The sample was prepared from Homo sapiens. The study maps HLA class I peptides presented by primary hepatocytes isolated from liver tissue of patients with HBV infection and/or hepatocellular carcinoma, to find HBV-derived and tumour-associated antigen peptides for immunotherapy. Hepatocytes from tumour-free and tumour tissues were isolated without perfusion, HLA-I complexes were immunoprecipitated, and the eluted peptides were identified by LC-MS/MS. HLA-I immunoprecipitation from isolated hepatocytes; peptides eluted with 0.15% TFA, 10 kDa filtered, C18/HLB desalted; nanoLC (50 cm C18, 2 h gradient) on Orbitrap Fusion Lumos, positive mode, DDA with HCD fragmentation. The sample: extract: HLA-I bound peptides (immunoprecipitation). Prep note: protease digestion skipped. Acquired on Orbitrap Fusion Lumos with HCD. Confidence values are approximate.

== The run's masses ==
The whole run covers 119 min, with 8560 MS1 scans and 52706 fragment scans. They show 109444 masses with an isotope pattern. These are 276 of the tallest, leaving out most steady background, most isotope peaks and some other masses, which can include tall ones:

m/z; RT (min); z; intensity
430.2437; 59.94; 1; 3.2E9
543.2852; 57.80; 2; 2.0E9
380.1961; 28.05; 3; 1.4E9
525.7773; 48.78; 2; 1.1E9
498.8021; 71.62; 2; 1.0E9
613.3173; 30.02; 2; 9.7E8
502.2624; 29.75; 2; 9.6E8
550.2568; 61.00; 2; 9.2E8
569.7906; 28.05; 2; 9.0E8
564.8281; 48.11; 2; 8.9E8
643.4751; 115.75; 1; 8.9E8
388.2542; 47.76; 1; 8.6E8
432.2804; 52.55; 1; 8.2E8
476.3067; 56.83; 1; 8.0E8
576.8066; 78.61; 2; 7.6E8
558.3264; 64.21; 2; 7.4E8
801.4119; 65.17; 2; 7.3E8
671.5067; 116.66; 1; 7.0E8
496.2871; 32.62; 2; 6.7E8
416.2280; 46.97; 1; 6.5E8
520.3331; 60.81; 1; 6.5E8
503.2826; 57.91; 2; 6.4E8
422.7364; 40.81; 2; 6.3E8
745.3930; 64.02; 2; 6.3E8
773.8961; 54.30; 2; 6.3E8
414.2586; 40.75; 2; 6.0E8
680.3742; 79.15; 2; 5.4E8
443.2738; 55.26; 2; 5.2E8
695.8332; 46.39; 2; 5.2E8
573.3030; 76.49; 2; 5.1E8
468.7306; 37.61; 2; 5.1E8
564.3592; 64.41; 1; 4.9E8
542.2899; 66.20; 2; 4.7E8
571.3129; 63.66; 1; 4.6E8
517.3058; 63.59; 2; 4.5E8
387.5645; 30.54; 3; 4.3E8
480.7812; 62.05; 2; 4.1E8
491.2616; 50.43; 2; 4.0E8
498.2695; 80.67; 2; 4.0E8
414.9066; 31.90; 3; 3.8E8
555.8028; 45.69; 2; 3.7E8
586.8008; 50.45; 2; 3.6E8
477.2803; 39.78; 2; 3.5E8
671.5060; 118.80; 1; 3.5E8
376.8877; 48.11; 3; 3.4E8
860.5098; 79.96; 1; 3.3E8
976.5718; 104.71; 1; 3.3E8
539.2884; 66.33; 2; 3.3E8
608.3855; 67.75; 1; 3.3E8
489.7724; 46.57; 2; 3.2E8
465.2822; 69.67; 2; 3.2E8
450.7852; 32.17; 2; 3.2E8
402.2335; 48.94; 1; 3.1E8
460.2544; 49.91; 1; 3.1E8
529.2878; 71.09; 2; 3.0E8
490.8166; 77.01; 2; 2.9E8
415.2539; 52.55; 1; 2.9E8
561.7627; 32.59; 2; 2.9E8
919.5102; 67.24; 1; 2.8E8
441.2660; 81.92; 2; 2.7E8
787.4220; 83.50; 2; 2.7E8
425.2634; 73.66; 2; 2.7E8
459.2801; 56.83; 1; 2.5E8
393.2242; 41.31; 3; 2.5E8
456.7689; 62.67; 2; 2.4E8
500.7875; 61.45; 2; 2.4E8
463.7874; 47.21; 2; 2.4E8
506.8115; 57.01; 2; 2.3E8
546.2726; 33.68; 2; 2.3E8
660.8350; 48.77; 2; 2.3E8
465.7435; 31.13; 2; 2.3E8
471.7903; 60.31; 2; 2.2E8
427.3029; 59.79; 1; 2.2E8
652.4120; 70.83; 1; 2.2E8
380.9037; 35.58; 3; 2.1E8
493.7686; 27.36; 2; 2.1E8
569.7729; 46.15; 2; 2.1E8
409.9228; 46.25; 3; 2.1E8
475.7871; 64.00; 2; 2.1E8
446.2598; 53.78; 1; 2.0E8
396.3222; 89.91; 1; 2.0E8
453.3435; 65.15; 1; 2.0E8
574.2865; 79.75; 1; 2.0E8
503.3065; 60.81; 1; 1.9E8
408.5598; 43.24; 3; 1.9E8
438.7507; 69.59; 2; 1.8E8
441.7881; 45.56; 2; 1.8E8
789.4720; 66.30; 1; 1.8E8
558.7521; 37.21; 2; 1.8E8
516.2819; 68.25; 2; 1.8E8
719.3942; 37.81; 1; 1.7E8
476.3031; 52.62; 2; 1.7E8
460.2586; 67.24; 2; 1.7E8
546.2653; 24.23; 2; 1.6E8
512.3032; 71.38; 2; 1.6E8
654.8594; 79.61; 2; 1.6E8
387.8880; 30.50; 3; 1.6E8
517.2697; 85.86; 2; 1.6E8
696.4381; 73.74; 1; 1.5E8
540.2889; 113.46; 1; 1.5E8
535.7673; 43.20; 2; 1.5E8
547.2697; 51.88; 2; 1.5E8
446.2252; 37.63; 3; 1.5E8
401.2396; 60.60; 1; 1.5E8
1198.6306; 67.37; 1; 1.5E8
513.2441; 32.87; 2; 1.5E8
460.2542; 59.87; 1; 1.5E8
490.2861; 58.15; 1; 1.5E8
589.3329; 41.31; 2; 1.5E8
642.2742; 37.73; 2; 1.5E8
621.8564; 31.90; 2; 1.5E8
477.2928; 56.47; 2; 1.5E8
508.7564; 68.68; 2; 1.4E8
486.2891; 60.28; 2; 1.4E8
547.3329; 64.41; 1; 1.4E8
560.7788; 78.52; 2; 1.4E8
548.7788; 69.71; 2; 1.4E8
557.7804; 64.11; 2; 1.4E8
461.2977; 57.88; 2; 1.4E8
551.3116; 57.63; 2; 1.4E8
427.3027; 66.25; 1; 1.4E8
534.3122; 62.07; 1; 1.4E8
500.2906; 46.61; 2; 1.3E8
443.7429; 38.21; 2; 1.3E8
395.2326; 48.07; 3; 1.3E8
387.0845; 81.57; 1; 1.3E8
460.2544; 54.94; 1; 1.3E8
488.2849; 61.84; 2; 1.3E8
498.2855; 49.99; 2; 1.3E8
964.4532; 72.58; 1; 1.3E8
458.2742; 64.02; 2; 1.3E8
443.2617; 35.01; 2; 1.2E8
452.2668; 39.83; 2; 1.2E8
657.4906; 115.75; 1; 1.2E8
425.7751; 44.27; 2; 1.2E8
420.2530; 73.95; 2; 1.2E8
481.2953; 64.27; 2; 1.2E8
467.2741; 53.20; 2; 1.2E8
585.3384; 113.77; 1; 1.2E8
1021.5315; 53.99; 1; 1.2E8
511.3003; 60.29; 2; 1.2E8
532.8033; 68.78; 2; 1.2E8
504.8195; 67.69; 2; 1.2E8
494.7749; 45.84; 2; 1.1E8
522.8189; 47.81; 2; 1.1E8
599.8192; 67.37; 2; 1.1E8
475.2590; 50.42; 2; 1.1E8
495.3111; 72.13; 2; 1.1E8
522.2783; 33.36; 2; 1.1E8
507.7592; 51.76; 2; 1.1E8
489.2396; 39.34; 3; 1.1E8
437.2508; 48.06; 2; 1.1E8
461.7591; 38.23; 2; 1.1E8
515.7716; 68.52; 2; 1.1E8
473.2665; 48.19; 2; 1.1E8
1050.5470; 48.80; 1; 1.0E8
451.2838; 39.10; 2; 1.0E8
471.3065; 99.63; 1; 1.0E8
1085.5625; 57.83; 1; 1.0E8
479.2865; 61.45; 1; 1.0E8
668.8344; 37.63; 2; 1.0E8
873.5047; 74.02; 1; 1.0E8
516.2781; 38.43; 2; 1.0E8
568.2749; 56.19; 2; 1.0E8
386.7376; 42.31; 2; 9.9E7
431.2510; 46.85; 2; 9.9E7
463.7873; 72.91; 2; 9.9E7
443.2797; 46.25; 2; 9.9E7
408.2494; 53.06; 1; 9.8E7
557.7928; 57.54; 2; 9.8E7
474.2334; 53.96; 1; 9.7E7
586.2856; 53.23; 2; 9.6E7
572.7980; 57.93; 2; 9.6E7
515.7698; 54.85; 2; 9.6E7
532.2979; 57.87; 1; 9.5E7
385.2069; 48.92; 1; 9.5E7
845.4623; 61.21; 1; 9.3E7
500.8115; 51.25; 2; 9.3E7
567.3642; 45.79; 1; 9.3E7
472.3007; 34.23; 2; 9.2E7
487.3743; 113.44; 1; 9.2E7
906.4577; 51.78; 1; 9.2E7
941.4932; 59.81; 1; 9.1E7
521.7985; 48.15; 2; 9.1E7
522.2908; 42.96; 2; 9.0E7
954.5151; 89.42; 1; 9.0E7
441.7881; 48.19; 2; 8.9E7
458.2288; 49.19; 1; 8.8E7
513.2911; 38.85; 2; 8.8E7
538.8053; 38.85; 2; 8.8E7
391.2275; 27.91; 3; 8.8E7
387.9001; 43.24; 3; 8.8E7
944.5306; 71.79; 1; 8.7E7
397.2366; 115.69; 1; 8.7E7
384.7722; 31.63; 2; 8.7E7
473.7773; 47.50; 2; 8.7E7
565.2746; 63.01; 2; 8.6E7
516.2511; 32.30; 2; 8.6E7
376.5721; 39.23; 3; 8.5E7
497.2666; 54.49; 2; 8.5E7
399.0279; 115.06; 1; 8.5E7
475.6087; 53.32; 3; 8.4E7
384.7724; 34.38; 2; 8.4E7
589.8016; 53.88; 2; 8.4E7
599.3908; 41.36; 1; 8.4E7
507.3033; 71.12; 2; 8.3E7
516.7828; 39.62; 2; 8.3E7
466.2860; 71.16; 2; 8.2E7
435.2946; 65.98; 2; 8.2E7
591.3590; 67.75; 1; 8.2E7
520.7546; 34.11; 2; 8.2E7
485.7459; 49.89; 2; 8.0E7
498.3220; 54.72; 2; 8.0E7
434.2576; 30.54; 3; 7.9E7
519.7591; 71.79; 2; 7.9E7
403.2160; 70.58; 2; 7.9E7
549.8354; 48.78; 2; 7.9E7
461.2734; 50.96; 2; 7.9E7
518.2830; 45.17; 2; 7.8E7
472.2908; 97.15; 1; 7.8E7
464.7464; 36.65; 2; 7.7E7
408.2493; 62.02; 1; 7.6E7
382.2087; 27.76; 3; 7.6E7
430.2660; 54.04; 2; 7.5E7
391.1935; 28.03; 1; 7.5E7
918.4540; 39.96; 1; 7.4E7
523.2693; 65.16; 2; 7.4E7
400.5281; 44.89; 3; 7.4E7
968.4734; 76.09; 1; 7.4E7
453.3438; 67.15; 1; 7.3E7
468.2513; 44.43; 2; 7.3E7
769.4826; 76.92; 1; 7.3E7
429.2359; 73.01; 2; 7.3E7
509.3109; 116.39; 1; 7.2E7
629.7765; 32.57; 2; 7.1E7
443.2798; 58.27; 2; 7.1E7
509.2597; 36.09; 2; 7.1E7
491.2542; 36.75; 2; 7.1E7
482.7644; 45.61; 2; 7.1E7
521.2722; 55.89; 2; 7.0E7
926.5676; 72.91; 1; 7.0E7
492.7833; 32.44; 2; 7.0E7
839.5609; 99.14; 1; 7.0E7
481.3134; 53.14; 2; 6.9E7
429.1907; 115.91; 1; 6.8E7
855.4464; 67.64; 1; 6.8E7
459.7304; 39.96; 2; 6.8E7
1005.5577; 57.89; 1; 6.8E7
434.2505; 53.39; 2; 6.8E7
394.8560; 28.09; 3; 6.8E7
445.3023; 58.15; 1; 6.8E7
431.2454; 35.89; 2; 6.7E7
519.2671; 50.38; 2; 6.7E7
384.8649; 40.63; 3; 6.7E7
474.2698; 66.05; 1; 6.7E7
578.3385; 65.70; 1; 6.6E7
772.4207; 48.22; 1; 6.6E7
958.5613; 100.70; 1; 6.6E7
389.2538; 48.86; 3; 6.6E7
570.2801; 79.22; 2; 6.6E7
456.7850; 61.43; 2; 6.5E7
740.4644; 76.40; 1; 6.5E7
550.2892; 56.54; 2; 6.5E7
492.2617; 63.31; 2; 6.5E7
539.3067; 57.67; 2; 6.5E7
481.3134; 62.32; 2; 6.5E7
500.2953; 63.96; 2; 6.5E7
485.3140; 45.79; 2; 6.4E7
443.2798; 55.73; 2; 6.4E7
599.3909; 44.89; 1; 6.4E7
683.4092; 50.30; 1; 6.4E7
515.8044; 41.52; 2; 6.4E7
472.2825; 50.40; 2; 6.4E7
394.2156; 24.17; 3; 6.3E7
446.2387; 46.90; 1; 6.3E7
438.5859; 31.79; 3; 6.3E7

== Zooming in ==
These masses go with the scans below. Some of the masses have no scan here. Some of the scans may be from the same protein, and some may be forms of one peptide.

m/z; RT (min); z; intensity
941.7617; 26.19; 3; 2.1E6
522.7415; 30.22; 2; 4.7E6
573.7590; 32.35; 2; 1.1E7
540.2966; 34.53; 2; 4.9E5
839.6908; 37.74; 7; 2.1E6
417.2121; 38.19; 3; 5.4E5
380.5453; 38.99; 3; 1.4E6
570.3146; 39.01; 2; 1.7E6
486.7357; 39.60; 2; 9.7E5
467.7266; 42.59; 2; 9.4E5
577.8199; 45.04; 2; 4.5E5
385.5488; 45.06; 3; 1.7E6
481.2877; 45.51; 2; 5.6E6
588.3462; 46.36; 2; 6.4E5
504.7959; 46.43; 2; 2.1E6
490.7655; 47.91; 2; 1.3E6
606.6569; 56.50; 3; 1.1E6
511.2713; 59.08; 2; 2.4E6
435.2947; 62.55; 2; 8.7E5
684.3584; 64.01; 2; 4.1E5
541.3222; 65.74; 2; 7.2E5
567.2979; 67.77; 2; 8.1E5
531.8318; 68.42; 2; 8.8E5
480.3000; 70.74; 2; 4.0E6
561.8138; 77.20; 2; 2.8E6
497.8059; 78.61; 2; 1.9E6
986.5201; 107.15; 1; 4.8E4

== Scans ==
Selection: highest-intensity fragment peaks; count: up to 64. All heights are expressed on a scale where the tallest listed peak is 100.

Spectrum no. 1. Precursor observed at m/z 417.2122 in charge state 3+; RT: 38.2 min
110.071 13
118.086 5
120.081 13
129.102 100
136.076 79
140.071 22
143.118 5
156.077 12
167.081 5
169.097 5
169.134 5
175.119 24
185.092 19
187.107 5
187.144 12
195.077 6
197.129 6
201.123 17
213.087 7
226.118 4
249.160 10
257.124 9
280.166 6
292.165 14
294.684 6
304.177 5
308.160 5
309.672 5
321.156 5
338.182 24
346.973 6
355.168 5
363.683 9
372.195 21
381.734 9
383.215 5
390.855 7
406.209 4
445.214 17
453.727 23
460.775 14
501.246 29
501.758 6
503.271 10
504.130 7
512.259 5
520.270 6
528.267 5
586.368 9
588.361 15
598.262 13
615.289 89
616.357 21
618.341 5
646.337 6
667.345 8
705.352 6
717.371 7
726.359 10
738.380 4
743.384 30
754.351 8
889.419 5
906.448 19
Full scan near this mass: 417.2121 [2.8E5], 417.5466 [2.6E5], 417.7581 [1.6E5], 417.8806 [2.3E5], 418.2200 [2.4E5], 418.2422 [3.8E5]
Peak identities: immonium Y at 136.076, y1+ at 175.119, b2-H2O+ at 213.087, internal-YK at 292.165, y2-NH3+ at 321.156, y2+ at 338.182, y5-NH3++ at 363.683, y5++ at 372.195, internal-YKN at 406.209, y6-NH3++ at 445.214, y6++ at 453.727, y3+ at 501.246, y7-NH3++ at 501.758, y4-NH3+ at 598.262, y4+ at 615.289, y5-NH3+ at 726.359, y5+ at 743.384, y6-NH3+ at 889.419, y6+ at 906.448
Best hit: ETIYKNYYR
Probability correct: 99%
Next best: -
Source protein: 7SK snRNA methylphosphate capping enzyme (MEPCE, Q7L2J0)

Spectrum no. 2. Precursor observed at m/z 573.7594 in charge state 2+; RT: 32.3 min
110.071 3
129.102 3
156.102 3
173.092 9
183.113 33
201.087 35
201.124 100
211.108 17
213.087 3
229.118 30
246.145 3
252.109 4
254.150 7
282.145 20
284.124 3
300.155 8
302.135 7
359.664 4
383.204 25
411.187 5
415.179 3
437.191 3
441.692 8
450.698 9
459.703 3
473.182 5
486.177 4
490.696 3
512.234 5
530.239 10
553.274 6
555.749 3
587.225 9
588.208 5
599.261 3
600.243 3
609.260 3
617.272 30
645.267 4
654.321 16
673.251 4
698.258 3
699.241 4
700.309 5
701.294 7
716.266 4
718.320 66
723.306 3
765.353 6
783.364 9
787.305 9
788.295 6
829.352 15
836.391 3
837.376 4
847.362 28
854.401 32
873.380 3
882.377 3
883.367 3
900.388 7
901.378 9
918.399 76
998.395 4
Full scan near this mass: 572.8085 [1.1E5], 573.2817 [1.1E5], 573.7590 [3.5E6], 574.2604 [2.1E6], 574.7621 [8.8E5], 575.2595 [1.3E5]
Peak identities: immonium H at 110.071, internal-AE-CO at 173.092, internal-AE at 201.087, a2+ at 201.124, b2-H2O+ at 211.108, b2+ at 229.118, y2+ at 246.145, internal-HN at 252.109, b3-H2O+ at 282.145, internal-AET-H2O at 284.124, b3+ at 300.155, internal-AET at 302.135, y6++ at 359.664, y3+ at 383.204, b4-H2O+ at 411.187, y7-H2O++ at 415.179, y8-H2O++ at 450.698, y8++ at 459.703, internal-TSM(+15.99)H at 473.182, internal-SM(+15.99)HN at 486.177, b5-H2O+ at 512.234, y5-CH4SO+ at 553.274, b6-H2O+ at 599.261, y5-NH3+ at 600.243, y6-CH4SO+ at 654.321, y6-H2O+ at 700.309, y6-NH3+ at 701.294, y6+ at 718.320, y7-CH4SO+ at 783.364, y7-H2O+ at 829.352, b8-CH4SO+ at 837.376, y7+ at 847.362, y8-CH4SO+ at 854.401, a8+ at 873.380, b8-H2O+ at 883.367, y8-H2O+ at 900.388, b8+ at 901.378, y8+ at 918.399, b9-NH3+ at 998.395
Best hit: EVAETSM(+15.99)HNL
Probability correct: 99%
Next best: -
Source protein: Endophilin-A2 (SH3GL1, Q99961)

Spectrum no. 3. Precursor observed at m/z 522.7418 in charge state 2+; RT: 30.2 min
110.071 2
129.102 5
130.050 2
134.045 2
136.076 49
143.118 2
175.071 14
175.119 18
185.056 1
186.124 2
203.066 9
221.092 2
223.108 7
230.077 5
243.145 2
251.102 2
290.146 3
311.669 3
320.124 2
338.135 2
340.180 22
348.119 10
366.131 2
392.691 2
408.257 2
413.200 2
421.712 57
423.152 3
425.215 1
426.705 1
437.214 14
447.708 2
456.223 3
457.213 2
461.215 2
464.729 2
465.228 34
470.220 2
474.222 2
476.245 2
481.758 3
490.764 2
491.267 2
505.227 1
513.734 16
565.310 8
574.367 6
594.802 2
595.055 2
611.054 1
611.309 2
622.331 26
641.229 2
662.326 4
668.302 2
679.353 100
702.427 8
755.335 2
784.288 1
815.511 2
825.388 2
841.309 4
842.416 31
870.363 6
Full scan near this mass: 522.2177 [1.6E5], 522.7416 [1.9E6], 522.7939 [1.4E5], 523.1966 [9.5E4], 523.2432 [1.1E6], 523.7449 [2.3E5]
Peak identities: immonium Y at 136.076, a2+ at 175.071, y1+ at 175.119, b2-H2O+ at 185.056, internal-GK at 186.124, b2+ at 203.066, internal-YG at 221.092, internal-SY-CO at 223.108, internal-GGK at 243.145, internal-SY at 251.102, y2+ at 290.146, y5++ at 311.669, a3+ at 338.135, y6++ at 340.180, b3-H2O+ at 348.119, b3+ at 366.131, y7-NH3++ at 413.200, y7++ at 421.712, b4+ at 423.152, y3+ at 437.214, y8-H2O++ at 456.223, y8++ at 465.228, prec-H2O++ at 513.734, y4+ at 565.310, y5+ at 622.331, y6-NH3+ at 662.326, y6+ at 679.353, b7+ at 755.335, y7-NH3+ at 825.388, y7+ at 842.416, b8+ at 870.363
Best hit: DSYGGKFDR
Probability correct: 99%
Next best: -
Source protein: Serum amyloid P-component (APCS, P02743)

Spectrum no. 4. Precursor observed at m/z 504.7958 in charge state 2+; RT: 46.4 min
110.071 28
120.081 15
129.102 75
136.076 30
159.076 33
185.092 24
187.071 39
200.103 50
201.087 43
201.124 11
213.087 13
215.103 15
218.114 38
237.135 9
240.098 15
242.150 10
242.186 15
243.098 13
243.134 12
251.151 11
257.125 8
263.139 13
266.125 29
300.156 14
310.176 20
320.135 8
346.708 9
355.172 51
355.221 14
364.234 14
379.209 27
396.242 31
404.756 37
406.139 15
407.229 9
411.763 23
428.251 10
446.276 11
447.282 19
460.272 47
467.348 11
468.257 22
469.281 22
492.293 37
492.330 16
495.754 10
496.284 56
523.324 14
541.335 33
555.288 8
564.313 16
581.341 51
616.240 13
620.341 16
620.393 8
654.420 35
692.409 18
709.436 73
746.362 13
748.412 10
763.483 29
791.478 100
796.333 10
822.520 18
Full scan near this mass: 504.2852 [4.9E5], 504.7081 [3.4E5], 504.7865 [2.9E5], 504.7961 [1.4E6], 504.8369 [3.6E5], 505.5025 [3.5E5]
Peak identities: immonium H at 110.071, a2+ at 159.076, b2+ at 187.071, y2-H2O+ at 200.103, y2-NH3+ at 201.087, y2+ at 218.114, internal-LK at 242.186, internal-IH at 251.151, internal-HQ at 266.125, b3+ at 300.156, y6-NH3++ at 346.708, y3+ at 355.172, y6++ at 355.221, internal-IIH at 364.234, internal-IHQ at 379.209, b7++ at 396.242, y7++ at 411.763, b4+ at 428.251, y8++ at 447.282, b8++ at 460.272, y4+ at 468.257, internal-IIHQ at 492.293, internal-KIIH at 492.330, prec-NH3++ at 496.284, b5-H2O+ at 523.324, b5+ at 541.335, y5-NH3+ at 564.313, y5+ at 581.341, b6+ at 654.420, y6-NH3+ at 692.409, y6+ at 709.436, a7+ at 763.483, b7+ at 791.478, y7+ at 822.520
Best hit: DALKIIHQA
Probability correct: 99%
Next best: -
Source protein: UPF0538 protein C2orf76 (C2orf76, Q3KRA6)

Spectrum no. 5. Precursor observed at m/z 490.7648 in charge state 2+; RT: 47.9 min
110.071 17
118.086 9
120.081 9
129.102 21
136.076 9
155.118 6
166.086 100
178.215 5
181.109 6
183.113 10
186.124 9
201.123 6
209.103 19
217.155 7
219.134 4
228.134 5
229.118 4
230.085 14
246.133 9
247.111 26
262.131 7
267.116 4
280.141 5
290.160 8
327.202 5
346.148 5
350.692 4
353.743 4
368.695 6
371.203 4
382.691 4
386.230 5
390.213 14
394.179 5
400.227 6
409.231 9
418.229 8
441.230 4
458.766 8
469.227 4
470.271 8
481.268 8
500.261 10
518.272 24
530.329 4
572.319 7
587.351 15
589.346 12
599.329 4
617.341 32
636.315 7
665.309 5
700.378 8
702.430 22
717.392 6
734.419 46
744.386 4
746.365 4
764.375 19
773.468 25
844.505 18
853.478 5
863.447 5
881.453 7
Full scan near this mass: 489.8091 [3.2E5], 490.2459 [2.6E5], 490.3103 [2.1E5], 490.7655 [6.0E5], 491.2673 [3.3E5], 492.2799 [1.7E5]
Peak identities: y1+ at 118.086, immonium F at 120.081, b2-CH4SO+ at 183.113, y2+ at 217.155, b2+ at 247.111, y3-H2O+ at 327.202, internal-GGKQ at 371.203, b7++ at 382.691, internal-FGGK at 390.213, b3+ at 394.179, y8-CH4SO++ at 409.231, y8++ at 441.230, prec-CH4SO++ at 458.766, y5+ at 530.329, b6-CH4SO+ at 572.319, y6+ at 587.351, b6+ at 636.315, b7-CH4SO+ at 700.378, y7-NH3+ at 717.392, y7+ at 734.419, b7-H2O+ at 746.365, b7+ at 764.375, b8+ at 863.447, y8+ at 881.453
Best hit: VM(+15.99)FGGKQVV
Probability correct: 99%
Next best: -
Source protein: S-adenosylhomocysteine hydrolase-like protein 1 (AHCYL1, O43865)

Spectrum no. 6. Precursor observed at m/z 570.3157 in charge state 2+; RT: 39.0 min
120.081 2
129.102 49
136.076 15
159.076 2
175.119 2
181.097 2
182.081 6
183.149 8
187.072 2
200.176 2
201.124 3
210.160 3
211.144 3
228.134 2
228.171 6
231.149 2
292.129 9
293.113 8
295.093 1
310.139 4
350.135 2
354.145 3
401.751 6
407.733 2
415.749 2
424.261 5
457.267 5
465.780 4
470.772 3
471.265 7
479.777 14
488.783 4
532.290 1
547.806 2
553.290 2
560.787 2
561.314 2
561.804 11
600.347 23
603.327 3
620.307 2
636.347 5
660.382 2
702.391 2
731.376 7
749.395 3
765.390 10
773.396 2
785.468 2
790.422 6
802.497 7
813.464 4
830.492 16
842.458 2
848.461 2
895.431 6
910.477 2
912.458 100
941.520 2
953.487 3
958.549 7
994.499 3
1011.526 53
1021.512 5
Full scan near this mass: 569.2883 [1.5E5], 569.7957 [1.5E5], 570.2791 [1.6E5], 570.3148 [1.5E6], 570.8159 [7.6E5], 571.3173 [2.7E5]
Peak identities: immonium F at 120.081, immonium Y at 136.076, y1+ at 182.081, a2+ at 200.176, b2-H2O+ at 210.160, b2-NH3+ at 211.144, internal-VQ at 228.134, b2+ at 228.171, y2-H2O+ at 292.129, y2-NH3+ at 293.113, y2+ at 310.139, b7++ at 415.749, b8-H2O++ at 470.772, b8-NH3++ at 471.265, b8++ at 479.777, internal-VFER at 532.290, prec-H2O++ at 561.314, prec-NH3++ at 561.804, y5+ at 636.347, b5+ at 660.382, y6+ at 765.390, a7+ at 802.497, b7-NH3+ at 813.464, b7+ at 830.492, y7-NH3+ at 895.431, y7+ at 912.458, b8-NH3+ at 941.520, b8+ at 958.549, y8-NH3+ at 994.499, y8+ at 1011.526
Best hit: KVFERAVQY
Probability correct: 99%
Next best: -
Source protein: Protein RRP5 homolog (PDCD11, Q14690)

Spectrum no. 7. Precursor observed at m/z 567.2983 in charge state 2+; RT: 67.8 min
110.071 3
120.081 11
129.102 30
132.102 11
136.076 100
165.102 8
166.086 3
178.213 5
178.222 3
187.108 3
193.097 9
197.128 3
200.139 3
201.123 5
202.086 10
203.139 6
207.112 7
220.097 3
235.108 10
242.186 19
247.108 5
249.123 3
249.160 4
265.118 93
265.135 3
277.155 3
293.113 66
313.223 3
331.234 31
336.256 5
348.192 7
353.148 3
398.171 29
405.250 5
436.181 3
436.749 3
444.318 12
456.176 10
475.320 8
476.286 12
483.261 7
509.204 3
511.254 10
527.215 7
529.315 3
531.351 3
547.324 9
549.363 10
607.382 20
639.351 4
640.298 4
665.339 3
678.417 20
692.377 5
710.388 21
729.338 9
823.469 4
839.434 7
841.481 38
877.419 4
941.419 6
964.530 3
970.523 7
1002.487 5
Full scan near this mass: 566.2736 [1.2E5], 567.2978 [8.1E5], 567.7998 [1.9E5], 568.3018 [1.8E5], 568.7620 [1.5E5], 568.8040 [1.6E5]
Peak identities: y1+ at 132.102, immonium Y at 136.076, internal-KA at 200.139, y2+ at 203.139, internal-YA-CO at 207.112, internal-YA at 235.108, internal-LK at 242.186, internal-YL-CO at 249.160, a2+ at 265.118, internal-YL at 277.155, b2+ at 293.113, y3-H2O+ at 313.223, y3+ at 331.234, internal-AYL at 348.192, internal-YAY at 398.171, internal-YLK at 405.250, y4+ at 444.318, b3+ at 456.176, internal-AYLK at 476.286, b4-H2O+ at 509.204, internal-YAYL at 511.254, b4+ at 527.215, y5+ at 607.382, y6+ at 678.417, y7+ at 841.481, y8+ at 970.523, b8+ at 1002.487
Best hit: YEYAYLKAI
Probability correct: 99%
Next best: -
Source protein: Nuclear receptor subfamily 2 group C member 1 (NR2C1, P13056) (or a close relative)

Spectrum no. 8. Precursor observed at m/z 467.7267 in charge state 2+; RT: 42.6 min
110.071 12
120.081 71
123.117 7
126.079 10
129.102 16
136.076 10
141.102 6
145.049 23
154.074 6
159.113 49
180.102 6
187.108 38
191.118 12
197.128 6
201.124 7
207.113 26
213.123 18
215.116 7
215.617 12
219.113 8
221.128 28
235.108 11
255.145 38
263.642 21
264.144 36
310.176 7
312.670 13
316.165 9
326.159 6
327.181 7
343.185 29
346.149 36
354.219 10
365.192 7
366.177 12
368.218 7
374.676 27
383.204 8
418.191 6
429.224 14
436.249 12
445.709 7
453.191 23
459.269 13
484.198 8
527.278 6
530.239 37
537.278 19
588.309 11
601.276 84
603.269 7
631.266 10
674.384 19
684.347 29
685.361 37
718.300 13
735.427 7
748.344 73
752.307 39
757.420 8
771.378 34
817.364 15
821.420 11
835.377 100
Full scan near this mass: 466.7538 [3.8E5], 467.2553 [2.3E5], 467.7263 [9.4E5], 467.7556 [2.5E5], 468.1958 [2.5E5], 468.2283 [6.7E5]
Peak identities: immonium H at 110.071, immonium F at 120.081, a2+ at 159.113, b2+ at 187.108, internal-FA-CO at 191.118, internal-SF-CO at 207.113, internal-FA at 219.113, internal-SF at 235.108, y2+ at 255.145, b3-H2O+ at 316.165, y3-H2O+ at 365.192, y3-NH3+ at 366.177, y6++ at 374.676, y3+ at 383.204, y7++ at 418.191, internal-AM(+15.99)QH at 484.198, y4+ at 530.239, y5-CH4SO+ at 537.278, y5+ at 601.276, y6-CH4SO+ at 684.347, y6+ at 748.344, y7-CH4SO+ at 771.378, b7+ at 817.364, y7+ at 835.377
Best hit: VSFAM(+15.99)QHV
Probability correct: 99%
Next best: -
Source protein: DnaJ homolog subfamily C member 10 (DNAJC10, Q8IXB1)

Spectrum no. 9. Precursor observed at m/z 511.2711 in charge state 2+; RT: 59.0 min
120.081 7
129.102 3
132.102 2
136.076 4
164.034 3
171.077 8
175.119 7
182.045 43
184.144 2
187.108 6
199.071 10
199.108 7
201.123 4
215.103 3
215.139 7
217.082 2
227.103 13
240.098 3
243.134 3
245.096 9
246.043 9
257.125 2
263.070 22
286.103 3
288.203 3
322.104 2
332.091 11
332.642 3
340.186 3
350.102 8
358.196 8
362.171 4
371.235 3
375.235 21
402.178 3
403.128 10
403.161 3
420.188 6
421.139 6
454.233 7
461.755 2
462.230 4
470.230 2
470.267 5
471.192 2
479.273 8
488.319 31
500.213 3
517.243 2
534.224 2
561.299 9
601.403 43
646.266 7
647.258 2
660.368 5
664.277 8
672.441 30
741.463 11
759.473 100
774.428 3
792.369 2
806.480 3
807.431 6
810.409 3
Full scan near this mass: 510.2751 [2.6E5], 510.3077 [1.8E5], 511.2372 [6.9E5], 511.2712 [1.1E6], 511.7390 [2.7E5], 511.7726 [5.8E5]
Peak identities: y1+ at 175.119, b2-CH4SO+ at 199.071, internal-IS at 201.123, b2+ at 263.070, b3-CH4SO+ at 286.103, y2+ at 288.203, a3+ at 322.104, b3-H2O+ at 332.091, b3+ at 350.102, y7-H2O++ at 371.235, y3+ at 375.235, b4-H2O+ at 403.128, b4+ at 421.139, prec-CH4SO++ at 479.273, y4+ at 488.319, b5+ at 534.224, y5+ at 601.403, y6+ at 672.441, y7-H2O+ at 741.463, y7+ at 759.473
Best hit: DM(+15.99)SALISLR
Probability correct: 99%
Next best: -
Source protein: S-adenosylhomocysteine hydrolase-like protein 1 (AHCYL1, O43865)
Looks chimeric with: QQYPM(+15.99)PEL [z=2] - y1+ at 132.102, b2+ at 257.125, y3+ at 358.196, b3+ at 420.188, b4+ at 517.243, b5+ at 664.277

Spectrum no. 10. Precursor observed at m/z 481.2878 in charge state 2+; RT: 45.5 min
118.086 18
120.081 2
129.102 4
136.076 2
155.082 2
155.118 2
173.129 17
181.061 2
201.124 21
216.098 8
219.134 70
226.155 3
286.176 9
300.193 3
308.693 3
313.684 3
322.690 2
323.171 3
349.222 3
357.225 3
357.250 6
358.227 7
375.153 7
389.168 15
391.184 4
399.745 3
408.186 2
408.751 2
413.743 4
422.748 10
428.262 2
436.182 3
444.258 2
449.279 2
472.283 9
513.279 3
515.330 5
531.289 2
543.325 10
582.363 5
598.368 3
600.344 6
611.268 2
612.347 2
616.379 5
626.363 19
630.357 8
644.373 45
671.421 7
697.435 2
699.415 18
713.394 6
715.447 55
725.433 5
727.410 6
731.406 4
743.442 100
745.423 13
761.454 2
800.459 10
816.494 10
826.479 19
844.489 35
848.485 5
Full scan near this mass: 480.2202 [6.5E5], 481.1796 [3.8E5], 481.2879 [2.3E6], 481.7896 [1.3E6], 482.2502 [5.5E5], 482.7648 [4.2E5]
Peak identities: y1+ at 118.086, a2+ at 173.129, b2+ at 201.124, y2+ at 219.134, y3-H2O+ at 300.193, b6-H2O++ at 313.684, b6++ at 322.690, b3+ at 357.225, b8-H2O++ at 413.743, b8++ at 422.748, b4+ at 444.258, prec-H2O++ at 472.283, a5+ at 515.330, b5+ at 543.325, a6+ at 616.379, b6-H2O+ at 626.363, b6+ at 644.373, a7+ at 715.447, b7-H2O+ at 725.433, b7+ at 743.442, y7+ at 761.454, a8+ at 816.494, b8-H2O+ at 826.479, b8+ at 844.489, y8+ at 848.485
Best hit: ISRSVTVTV
Probability correct: 99%
Next best: -
Source protein: Dual specificity protein phosphatase 6 (DUSP6, Q16828) (or a close relative)

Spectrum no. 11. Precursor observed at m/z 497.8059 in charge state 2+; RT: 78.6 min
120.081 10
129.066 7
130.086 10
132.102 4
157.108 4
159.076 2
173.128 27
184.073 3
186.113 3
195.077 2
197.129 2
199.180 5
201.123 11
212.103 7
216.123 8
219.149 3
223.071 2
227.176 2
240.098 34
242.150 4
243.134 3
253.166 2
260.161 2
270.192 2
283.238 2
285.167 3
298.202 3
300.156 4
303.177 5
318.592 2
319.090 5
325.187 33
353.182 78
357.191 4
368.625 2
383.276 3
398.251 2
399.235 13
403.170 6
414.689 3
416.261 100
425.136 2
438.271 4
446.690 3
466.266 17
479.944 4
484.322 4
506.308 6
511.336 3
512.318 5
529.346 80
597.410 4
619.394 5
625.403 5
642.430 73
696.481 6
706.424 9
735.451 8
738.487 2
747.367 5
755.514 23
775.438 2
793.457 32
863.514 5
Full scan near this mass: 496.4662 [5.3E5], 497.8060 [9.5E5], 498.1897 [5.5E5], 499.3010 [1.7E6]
Peak identities: y1+ at 132.102, internal-IL-CO at 199.180, a2+ at 212.103, b2-NH3+ at 223.071, internal-IL at 227.176, b2+ at 240.098, y2-H2O+ at 242.150, y2-NH3+ at 243.134, y2+ at 260.161, internal-IR at 270.192, internal-RQ at 285.167, a3+ at 325.187, b3+ at 353.182, internal-LIR at 383.276, y3-H2O+ at 398.251, y3-NH3+ at 399.235, y3+ at 416.261, a4+ at 438.271, b4+ at 466.266, y4-H2O+ at 511.336, y4-NH3+ at 512.318, y4+ at 529.346, y5-NH3+ at 625.403, y5+ at 642.430, b6+ at 735.451, y6-NH3+ at 738.487, y6+ at 755.514, b7+ at 863.514
Best hit: (-17.03)-QQILIRQL
Probability correct: 99%
Next best: -
Source protein: Golgi resident protein GCP60 (ACBD3, Q9H3P7)

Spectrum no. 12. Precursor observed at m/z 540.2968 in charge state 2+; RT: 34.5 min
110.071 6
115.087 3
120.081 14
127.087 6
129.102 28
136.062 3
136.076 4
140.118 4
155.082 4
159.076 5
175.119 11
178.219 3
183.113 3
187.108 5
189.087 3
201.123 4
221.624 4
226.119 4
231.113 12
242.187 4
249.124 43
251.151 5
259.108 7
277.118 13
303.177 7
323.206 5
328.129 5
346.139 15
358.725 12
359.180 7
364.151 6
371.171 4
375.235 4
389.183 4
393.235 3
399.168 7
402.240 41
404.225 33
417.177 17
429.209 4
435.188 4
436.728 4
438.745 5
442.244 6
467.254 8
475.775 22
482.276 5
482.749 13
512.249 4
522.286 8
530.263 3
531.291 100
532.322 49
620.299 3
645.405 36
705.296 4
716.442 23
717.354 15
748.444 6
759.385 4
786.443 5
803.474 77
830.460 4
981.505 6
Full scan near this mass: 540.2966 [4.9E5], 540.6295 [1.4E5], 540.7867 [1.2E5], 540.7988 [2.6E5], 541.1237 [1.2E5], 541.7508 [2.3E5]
Peak identities: immonium F at 120.081, internal-SA at 159.076, y1+ at 175.119, internal-LK at 242.187, a2+ at 249.124, b2-H2O+ at 259.108, b2+ at 277.118, y2+ at 303.177, y5++ at 323.206, b3-H2O+ at 346.139, y6++ at 358.725, b3+ at 364.151, y7-H2O++ at 393.235, y7++ at 402.240, y3+ at 404.225, b4-H2O+ at 417.177, b4+ at 435.188, y8++ at 475.775, b5-H2O+ at 530.263, prec-H2O++ at 531.291, y4+ at 532.322, y5+ at 645.405, y6+ at 716.442, y7-NH3+ at 786.443, y7+ at 803.474
Best hit: EFSALKTQR
Probability correct: 99%
Next best: -
Source protein: Phosphatidylinositol-3,5-bisphosphate 3-phosphatase MTMR14 (MTMR14, Q8NCE2)

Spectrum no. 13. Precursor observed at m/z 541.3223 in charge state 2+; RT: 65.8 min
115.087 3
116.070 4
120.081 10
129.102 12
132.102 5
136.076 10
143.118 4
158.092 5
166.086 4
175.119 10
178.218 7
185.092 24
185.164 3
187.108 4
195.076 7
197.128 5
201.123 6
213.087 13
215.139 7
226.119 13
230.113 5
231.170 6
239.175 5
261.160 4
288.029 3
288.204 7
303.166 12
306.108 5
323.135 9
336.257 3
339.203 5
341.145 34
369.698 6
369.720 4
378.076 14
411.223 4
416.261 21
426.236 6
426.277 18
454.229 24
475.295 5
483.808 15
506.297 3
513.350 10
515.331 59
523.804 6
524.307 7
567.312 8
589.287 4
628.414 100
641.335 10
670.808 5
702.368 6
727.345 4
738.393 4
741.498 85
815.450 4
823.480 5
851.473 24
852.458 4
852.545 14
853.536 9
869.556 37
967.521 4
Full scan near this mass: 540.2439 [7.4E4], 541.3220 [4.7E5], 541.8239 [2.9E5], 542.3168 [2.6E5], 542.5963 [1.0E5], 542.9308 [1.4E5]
Peak identities: y1-NH3+ at 158.092, y1+ at 175.119, a2+ at 185.092, b2-H2O+ at 195.076, b2+ at 213.087, internal-PQ at 226.119, y2+ at 288.204, b3-H2O+ at 323.135, internal-PQL at 339.203, b3+ at 341.145, y3+ at 416.261, a4+ at 426.236, b4+ at 454.229, y8-NH3++ at 475.295, y8++ at 483.808, y4+ at 515.331, b5+ at 567.312, y5+ at 628.414, y6+ at 741.498, y7+ at 869.556
Best hit: DPQLIVQLR
Probability correct: 99%
Next best: -
Source protein: Tumor necrosis factor receptor type 1-associated DEATH domain protein (TRADD, Q15628)

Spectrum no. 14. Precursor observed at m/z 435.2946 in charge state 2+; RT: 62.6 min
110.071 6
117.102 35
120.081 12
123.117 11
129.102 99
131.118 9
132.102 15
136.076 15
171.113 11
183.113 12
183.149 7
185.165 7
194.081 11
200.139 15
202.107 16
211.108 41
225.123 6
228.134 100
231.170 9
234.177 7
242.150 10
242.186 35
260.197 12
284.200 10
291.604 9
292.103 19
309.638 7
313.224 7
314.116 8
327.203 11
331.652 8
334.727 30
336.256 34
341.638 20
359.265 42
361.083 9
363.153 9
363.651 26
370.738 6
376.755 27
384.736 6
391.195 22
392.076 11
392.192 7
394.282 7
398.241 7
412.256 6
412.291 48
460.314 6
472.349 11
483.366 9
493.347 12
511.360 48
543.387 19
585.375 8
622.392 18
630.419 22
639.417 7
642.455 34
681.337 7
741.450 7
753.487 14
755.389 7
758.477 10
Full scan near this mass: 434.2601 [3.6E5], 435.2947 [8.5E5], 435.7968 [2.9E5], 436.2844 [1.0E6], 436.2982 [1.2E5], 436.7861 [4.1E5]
Peak identities: y1+ at 132.102, a2+ at 200.139, b2-NH3+ at 211.108, b2+ at 228.134, y2+ at 231.170, internal-AIK at 313.224, b3+ at 327.203, y3+ at 359.265, b4+ at 398.241, internal-QVAI at 412.256, internal-VAIK at 412.291, y4+ at 472.349, y5+ at 543.387, b6-NH3+ at 622.392, b6+ at 639.417, y6+ at 642.455, y7-NH3+ at 753.487
Best hit: VQVAIKVI
Probability correct: 99%
Next best: -
Source protein: Protein-tyrosine kinase 6 (PTK6, Q13882)

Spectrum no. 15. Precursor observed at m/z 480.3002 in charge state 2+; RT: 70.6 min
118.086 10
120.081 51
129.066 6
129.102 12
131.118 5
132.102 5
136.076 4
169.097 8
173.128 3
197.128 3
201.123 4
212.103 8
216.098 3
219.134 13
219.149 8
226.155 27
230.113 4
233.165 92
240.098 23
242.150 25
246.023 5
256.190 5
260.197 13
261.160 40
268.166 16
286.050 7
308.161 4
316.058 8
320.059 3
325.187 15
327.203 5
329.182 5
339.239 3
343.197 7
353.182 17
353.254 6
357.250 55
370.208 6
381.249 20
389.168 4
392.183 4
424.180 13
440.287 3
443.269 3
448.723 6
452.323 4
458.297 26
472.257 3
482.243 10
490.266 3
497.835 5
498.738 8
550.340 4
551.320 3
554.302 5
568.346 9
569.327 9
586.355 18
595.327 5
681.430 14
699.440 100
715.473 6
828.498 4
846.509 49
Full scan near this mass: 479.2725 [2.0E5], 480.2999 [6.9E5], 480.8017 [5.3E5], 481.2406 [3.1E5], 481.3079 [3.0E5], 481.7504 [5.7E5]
Peak identities: immonium F at 120.081, y1+ at 132.102, internal-QT-H2O at 212.103, internal-PK at 226.155, internal-QT at 230.113, a2+ at 233.165, internal-LQ at 242.150, y2+ at 260.197, b2+ at 261.160, internal-LQT-H2O at 325.187, internal-TPK at 327.203, y3-H2O+ at 339.239, internal-LQT at 343.197, y3+ at 357.250, y4-H2O+ at 440.287, y4+ at 458.297, internal-FLQT at 490.266, y5-H2O+ at 568.346, y5-NH3+ at 569.327, y5+ at 586.355, y6-H2O+ at 681.430, y6+ at 699.440, b7+ at 828.498, y7+ at 846.509
Best hit: LFLQTPKI
Probability correct: 99%
Next best: -
Source protein: L-lactate dehydrogenase B chain (LDHB, P07195)

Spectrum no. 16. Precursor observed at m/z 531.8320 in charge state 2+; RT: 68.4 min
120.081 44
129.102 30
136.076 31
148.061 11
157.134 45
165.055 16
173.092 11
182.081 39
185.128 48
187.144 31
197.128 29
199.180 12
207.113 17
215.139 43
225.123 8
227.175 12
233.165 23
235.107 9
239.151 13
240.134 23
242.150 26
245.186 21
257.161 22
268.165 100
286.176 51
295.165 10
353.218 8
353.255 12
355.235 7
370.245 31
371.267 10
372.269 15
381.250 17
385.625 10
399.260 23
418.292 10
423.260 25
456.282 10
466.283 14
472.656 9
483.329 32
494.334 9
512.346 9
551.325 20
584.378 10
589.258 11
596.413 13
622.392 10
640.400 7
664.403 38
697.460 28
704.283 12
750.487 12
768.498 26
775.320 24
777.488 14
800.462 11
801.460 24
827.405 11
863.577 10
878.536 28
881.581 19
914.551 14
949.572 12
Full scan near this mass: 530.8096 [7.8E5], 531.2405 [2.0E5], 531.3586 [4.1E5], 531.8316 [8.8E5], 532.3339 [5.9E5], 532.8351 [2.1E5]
Peak identities: immonium Y at 136.076, a2+ at 157.134, internal-AT at 173.092, y1+ at 182.081, b2+ at 185.128, internal-TL-CO at 187.144, internal-TL-H2O at 197.128, internal-LI-CO at 199.180, internal-TL at 215.139, internal-LI at 227.175, internal-IQ at 242.150, internal-QK at 257.161, b3-H2O+ at 268.165, b3+ at 286.176, y2+ at 295.165, internal-LIQ at 355.235, internal-IQK at 370.245, a4+ at 371.267, b4-H2O+ at 381.250, b4+ at 399.260, y3+ at 423.260, internal-TLIQ at 456.282, y8-H2O++ at 466.283, internal-LIQK at 483.329, b5-H2O+ at 494.334, b5+ at 512.346, b6-H2O+ at 622.392, b6+ at 640.400, y5+ at 664.403, b7-H2O+ at 750.487, b7+ at 768.498, y6+ at 777.488, b8-H2O+ at 863.577, y7+ at 878.536, b8+ at 881.581, y8+ at 949.572
Best hit: LATLIQKIY
Probability correct: 99%
Next best: -
Source protein: Unconventional myosin-Ia (MYO1A, Q9UBC5) (or a close relative)

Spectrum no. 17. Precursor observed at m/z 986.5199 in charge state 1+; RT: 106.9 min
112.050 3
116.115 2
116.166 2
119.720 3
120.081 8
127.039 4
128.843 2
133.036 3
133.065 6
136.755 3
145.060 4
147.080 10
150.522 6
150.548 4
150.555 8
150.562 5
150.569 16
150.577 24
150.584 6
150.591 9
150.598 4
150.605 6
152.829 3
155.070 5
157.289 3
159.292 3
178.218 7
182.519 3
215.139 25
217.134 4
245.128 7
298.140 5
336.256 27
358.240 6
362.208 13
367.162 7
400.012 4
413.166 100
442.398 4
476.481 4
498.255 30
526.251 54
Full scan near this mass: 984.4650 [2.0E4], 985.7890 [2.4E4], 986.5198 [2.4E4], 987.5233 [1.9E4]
Peak identities: immonium F at 120.081, y2+ at 215.139, internal-FP-CO at 217.134, internal-FP at 245.128, b3+ at 298.140, y3+ at 362.208, b4+ at 413.166, a5+ at 498.255, b5+ at 526.251
Best hit: (-17.03)-QSVDLVFPV
Probability correct: 98%
Next best: -
Source protein: A-kinase-interacting protein 1 (AKIP1, Q9NQ31)

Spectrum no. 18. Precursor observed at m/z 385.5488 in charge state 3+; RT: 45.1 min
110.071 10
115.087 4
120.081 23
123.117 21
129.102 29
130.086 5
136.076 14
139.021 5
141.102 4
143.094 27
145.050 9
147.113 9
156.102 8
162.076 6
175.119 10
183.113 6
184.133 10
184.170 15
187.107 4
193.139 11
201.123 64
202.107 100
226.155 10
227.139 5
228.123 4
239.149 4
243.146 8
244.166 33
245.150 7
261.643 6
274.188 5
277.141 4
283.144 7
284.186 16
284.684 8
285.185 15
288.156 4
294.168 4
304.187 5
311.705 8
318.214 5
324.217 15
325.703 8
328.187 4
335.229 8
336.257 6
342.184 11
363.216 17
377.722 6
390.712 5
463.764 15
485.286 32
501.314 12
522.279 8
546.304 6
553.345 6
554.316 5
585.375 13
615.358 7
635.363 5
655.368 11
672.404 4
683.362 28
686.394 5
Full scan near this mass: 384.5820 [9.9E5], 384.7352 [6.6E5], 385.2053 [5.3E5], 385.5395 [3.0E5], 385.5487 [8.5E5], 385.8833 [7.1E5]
Peak identities: immonium H at 110.071, immonium F at 120.081, y1-H2O+ at 129.102, y1-NH3+ at 130.086, y1+ at 147.113, y3++ at 187.107, a2+ at 201.123, y2-H2O+ at 226.155, y2-NH3+ at 227.139, y2+ at 244.166, b4++ at 261.643, y7++ at 463.764, b4+ at 522.279, internal-RIFE at 546.304, internal-HRIF at 554.316, b5+ at 635.363
Best hit: DLHRIFEPK
Probability correct: 98%
Next best: -
Source protein: Glutathione S-transferase Mu 1 (GSTM1, P09488)

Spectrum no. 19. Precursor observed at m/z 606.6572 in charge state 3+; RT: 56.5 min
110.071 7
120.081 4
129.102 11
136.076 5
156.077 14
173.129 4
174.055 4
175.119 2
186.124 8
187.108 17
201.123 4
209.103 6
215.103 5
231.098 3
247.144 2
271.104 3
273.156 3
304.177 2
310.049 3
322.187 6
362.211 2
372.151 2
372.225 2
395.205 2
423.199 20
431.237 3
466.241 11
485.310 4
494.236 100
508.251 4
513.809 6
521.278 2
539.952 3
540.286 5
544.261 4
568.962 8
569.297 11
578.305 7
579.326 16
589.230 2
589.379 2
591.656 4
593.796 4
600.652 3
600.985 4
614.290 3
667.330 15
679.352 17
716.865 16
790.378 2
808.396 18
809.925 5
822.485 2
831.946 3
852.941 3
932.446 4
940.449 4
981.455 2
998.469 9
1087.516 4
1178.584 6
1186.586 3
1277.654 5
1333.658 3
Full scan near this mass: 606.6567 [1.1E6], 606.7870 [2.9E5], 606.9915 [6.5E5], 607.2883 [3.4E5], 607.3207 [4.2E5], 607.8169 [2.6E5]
Peak identities: immonium H at 110.071, immonium F at 120.081, y1+ at 156.077, a2+ at 173.129, b2+ at 201.123, y2+ at 271.104, internal-SGK at 273.156, y3+ at 372.151, internal-SGKV at 372.225, b5+ at 485.310, y14+++ at 539.952, y14+++ M+1 at 540.286, y9++ at 544.261, y15+++ at 568.962, y15+++ M+1 at 569.297, y10++ at 593.796, prec-H2O+++ at 600.652, prec-NH3+++ at 600.985, y11++ at 667.330, y12++ at 716.865, b15++ at 831.946, y15++ at 852.941, y8+ at 940.449, y9+ at 1087.516, y10+ at 1186.586, y11+ at 1333.658
Best hit: LSGKVFVFPRESVTDH
Probability correct: 99%
Next best: -
Source protein: Serum amyloid P-component (APCS, P02743)

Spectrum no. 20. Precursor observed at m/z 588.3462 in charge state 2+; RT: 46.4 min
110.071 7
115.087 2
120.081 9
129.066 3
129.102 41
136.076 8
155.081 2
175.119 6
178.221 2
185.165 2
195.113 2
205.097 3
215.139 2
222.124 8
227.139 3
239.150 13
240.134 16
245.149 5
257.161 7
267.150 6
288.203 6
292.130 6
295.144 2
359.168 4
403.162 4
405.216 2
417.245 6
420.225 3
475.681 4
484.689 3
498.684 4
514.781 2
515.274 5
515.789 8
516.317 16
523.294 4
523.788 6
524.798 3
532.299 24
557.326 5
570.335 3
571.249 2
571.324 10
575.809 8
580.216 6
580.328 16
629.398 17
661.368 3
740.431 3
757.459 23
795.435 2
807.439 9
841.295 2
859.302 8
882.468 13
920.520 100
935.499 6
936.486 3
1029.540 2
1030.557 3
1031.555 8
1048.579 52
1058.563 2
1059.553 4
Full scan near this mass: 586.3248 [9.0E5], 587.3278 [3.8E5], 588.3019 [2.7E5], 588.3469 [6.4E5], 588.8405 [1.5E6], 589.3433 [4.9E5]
Peak identities: no ion series assigned
Best hit: no reliable match
Seems to contain ions of: KQYQIVERI [z=2] - b2+ at 257.161, y2+ at 288.203, y3+ at 417.245, b3+ at 420.225, y4+ at 516.317, y5+ at 629.398, b5+ at 661.368, y6+ at 757.459, y7+ at 920.520, y8+ at 1048.579

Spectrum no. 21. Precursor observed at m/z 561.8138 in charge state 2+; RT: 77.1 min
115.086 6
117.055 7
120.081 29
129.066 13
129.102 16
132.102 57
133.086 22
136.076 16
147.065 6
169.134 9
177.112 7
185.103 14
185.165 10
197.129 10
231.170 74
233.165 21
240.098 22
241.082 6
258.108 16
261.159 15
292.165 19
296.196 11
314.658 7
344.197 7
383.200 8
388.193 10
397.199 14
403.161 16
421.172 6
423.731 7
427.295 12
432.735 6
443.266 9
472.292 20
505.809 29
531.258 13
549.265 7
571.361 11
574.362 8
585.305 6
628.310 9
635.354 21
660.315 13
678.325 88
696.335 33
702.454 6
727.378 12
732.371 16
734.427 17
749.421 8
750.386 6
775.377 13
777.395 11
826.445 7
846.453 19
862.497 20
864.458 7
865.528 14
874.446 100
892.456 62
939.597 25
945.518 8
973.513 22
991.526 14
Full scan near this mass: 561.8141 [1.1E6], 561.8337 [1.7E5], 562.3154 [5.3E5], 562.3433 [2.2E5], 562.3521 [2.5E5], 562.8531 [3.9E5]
Peak identities: immonium F at 120.081, y1+ at 132.102, immonium Y at 136.076, internal-PV-CO at 169.134, internal-PV at 197.129, y2+ at 231.170, b2-H2O+ at 240.098, b2-NH3+ at 241.082, b2+ at 258.108, internal-YK at 292.165, internal-PVV at 296.196, internal-FPV at 344.197, b6-H2O++ at 388.193, b6++ at 397.199, b3-H2O+ at 403.161, b3+ at 421.172, y4+ at 427.295, internal-FPVV at 443.266, internal-KFPV at 472.292, b4-H2O+ at 531.258, b4+ at 549.265, y5+ at 574.362, b5-H2O+ at 678.325, b5+ at 696.335, y6+ at 702.454, b6-H2O+ at 775.377, a7+ at 864.458, b7-H2O+ at 874.446, b7+ at 892.456, b8-H2O+ at 973.513, b8+ at 991.526
Best hit: EQYKFPVVI
Probability correct: 99%
Next best: -
Source protein: dTDP-D-glucose 4,6-dehydratase (TGDS, O95455)

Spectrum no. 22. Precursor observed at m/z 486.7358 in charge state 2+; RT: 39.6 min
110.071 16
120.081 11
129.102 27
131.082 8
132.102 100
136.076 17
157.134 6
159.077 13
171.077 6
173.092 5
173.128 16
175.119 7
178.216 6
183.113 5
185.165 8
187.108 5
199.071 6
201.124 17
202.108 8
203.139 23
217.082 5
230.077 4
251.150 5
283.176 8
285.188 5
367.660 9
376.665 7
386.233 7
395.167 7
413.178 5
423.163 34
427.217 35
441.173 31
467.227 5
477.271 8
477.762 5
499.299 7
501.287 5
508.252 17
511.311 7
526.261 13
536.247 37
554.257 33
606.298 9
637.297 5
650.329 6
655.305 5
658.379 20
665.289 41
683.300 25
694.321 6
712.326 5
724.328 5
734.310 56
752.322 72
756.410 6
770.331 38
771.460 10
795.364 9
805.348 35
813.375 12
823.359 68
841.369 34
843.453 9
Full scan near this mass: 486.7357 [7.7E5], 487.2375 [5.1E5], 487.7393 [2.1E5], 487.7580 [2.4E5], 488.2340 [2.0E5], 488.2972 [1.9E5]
Peak identities: immonium H at 110.071, internal-SA-CO at 131.082, y1+ at 132.102, internal-SA at 159.077, b2-H2O+ at 199.071, y2+ at 203.139, b2+ at 217.082, internal-HI at 251.150, b7-H2O++ at 376.665, a4+ at 413.178, b4-H2O+ at 423.163, b4+ at 441.173, internal-SHIE at 467.227, a5+ at 526.261, b5-H2O+ at 536.247, b5+ at 554.257, a6+ at 655.305, b6-H2O+ at 665.289, b6+ at 683.300, b7-H2O+ at 752.322, b7+ at 770.331, a8+ at 813.375, b8-H2O+ at 823.359, b8+ at 841.369
Best hit: ESSHIESAI
Probability correct: 99%
Next best: -
Source protein: Dual specificity protein phosphatase 6 (DUSP6, Q16828)

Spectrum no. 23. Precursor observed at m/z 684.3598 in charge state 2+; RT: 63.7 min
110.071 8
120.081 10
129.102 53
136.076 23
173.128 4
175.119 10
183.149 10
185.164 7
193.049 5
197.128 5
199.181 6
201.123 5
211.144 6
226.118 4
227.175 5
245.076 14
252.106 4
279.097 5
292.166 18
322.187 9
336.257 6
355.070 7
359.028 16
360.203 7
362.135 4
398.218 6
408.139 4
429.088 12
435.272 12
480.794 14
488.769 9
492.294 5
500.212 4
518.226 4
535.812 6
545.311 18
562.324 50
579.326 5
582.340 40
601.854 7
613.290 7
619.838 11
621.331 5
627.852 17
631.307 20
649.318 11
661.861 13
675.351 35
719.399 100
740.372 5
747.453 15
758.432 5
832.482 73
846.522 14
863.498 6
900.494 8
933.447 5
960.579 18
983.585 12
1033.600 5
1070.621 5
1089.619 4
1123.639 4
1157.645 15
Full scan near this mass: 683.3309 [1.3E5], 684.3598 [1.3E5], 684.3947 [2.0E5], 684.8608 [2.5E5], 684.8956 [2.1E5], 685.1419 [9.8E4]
Peak identities: immonium H at 110.071, immonium F at 120.081, immonium Y at 136.076, y1+ at 175.119, b2+ at 245.076, internal-DY at 279.097, internal-YK at 292.166, y2+ at 322.187, y5++ at 360.203, internal-LHF at 398.218, b3+ at 408.139, y3+ at 435.272, y7++ at 480.794, b4-H2O+ at 518.226, y8++ at 562.324, y4+ at 582.340, y9++ at 619.838, b5-H2O+ at 631.307, b5+ at 649.318, prec-H2O++ at 675.351, y5+ at 719.399, y6+ at 832.482, b7+ at 933.447, y7+ at 960.579, y8+ at 1123.639
Best hit: EDYKLHFIFR
Probability correct: 99%
Next best: -
Source protein: Calnexin (CANX, P27824) (or a close relative)
Looks chimeric with: LPSSHVARLQIF [z=2] - b2+ at 211.144, b6+ at 621.331, y6+ at 747.453, y7+ at 846.522, y8+ at 983.585, b10+ at 1089.619, y10+ at 1157.645

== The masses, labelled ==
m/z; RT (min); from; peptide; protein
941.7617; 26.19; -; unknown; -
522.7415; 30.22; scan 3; DSYGGKFDR; APCS
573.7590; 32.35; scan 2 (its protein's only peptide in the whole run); EVAETSM(+15.99)HNL; SH3GL1 (rests on one peptide)
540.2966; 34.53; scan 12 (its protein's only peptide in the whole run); EFSALKTQR; MTMR14 (rests on one peptide)
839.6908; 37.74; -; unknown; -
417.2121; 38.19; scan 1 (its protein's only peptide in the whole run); ETIYKNYYR; MEPCE (rests on one peptide)
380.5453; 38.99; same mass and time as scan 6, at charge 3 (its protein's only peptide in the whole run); KVFERAVQY; PDCD11 (rests on one peptide)
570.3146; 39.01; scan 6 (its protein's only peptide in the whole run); KVFERAVQY; PDCD11 (rests on one peptide)
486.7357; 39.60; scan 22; ESSHIESAI; DUSP6
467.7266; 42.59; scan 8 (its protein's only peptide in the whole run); VSFAM(+15.99)QHV; DNAJC10 (rests on one peptide)
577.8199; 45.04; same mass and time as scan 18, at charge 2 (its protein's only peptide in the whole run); DLHRIFEPK; GSTM1 (rests on one peptide)
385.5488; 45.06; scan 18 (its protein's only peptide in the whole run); DLHRIFEPK; GSTM1 (rests on one peptide)
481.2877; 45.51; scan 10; ISRSVTVTV; DUSP6 (or a close relative)
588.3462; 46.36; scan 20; unknown; -
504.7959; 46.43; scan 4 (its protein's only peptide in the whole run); DALKIIHQA; C2orf76 (rests on one peptide)
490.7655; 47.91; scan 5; VM(+15.99)FGGKQVV; AHCYL1
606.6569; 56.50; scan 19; LSGKVFVFPRESVTDH; APCS
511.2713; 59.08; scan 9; DM(+15.99)SALISLR; AHCYL1
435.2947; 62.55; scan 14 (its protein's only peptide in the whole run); VQVAIKVI; PTK6 (rests on one peptide)
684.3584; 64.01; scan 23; EDYKLHFIFR; CANX (or a close relative)
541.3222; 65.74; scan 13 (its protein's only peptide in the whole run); DPQLIVQLR; TRADD (rests on one peptide)
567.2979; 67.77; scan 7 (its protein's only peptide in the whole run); YEYAYLKAI; NR2C1 (or a close relative) (rests on one peptide)
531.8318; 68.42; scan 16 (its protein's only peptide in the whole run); LATLIQKIY; MYO1A (or a close relative) (rests on one peptide)
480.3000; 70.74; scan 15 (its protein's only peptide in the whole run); LFLQTPKI; LDHB (rests on one peptide)
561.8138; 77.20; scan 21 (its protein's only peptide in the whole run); EQYKFPVVI; TGDS (rests on one peptide)
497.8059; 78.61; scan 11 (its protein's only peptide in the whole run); (-17.03)-QQILIRQL; ACBD3 (rests on one peptide)
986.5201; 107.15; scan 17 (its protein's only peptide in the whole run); (-17.03)-QSVDLVFPV; AKIP1 (rests on one peptide)

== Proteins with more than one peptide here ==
- Scans 3 and 19: 2 peptides of Serum amyloid P-component (APCS, P02743). These scans cover residues 23-38 and 157-165 of its 223 residues.
- Scans 5 and 9: 2 peptides of S-adenosylhomocysteine hydrolase-like protein 1 (AHCYL1, O43865). These scans cover residues 126-134 and 307-315 of its 530 residues.
- Scans 10 and 22: 2 peptides of Dual specificity protein phosphatase 6 (DUSP6, Q16828). These scans cover residues 46-54 and 297-305 of its 381 residues. 1 of the peptides could also come from a close relative.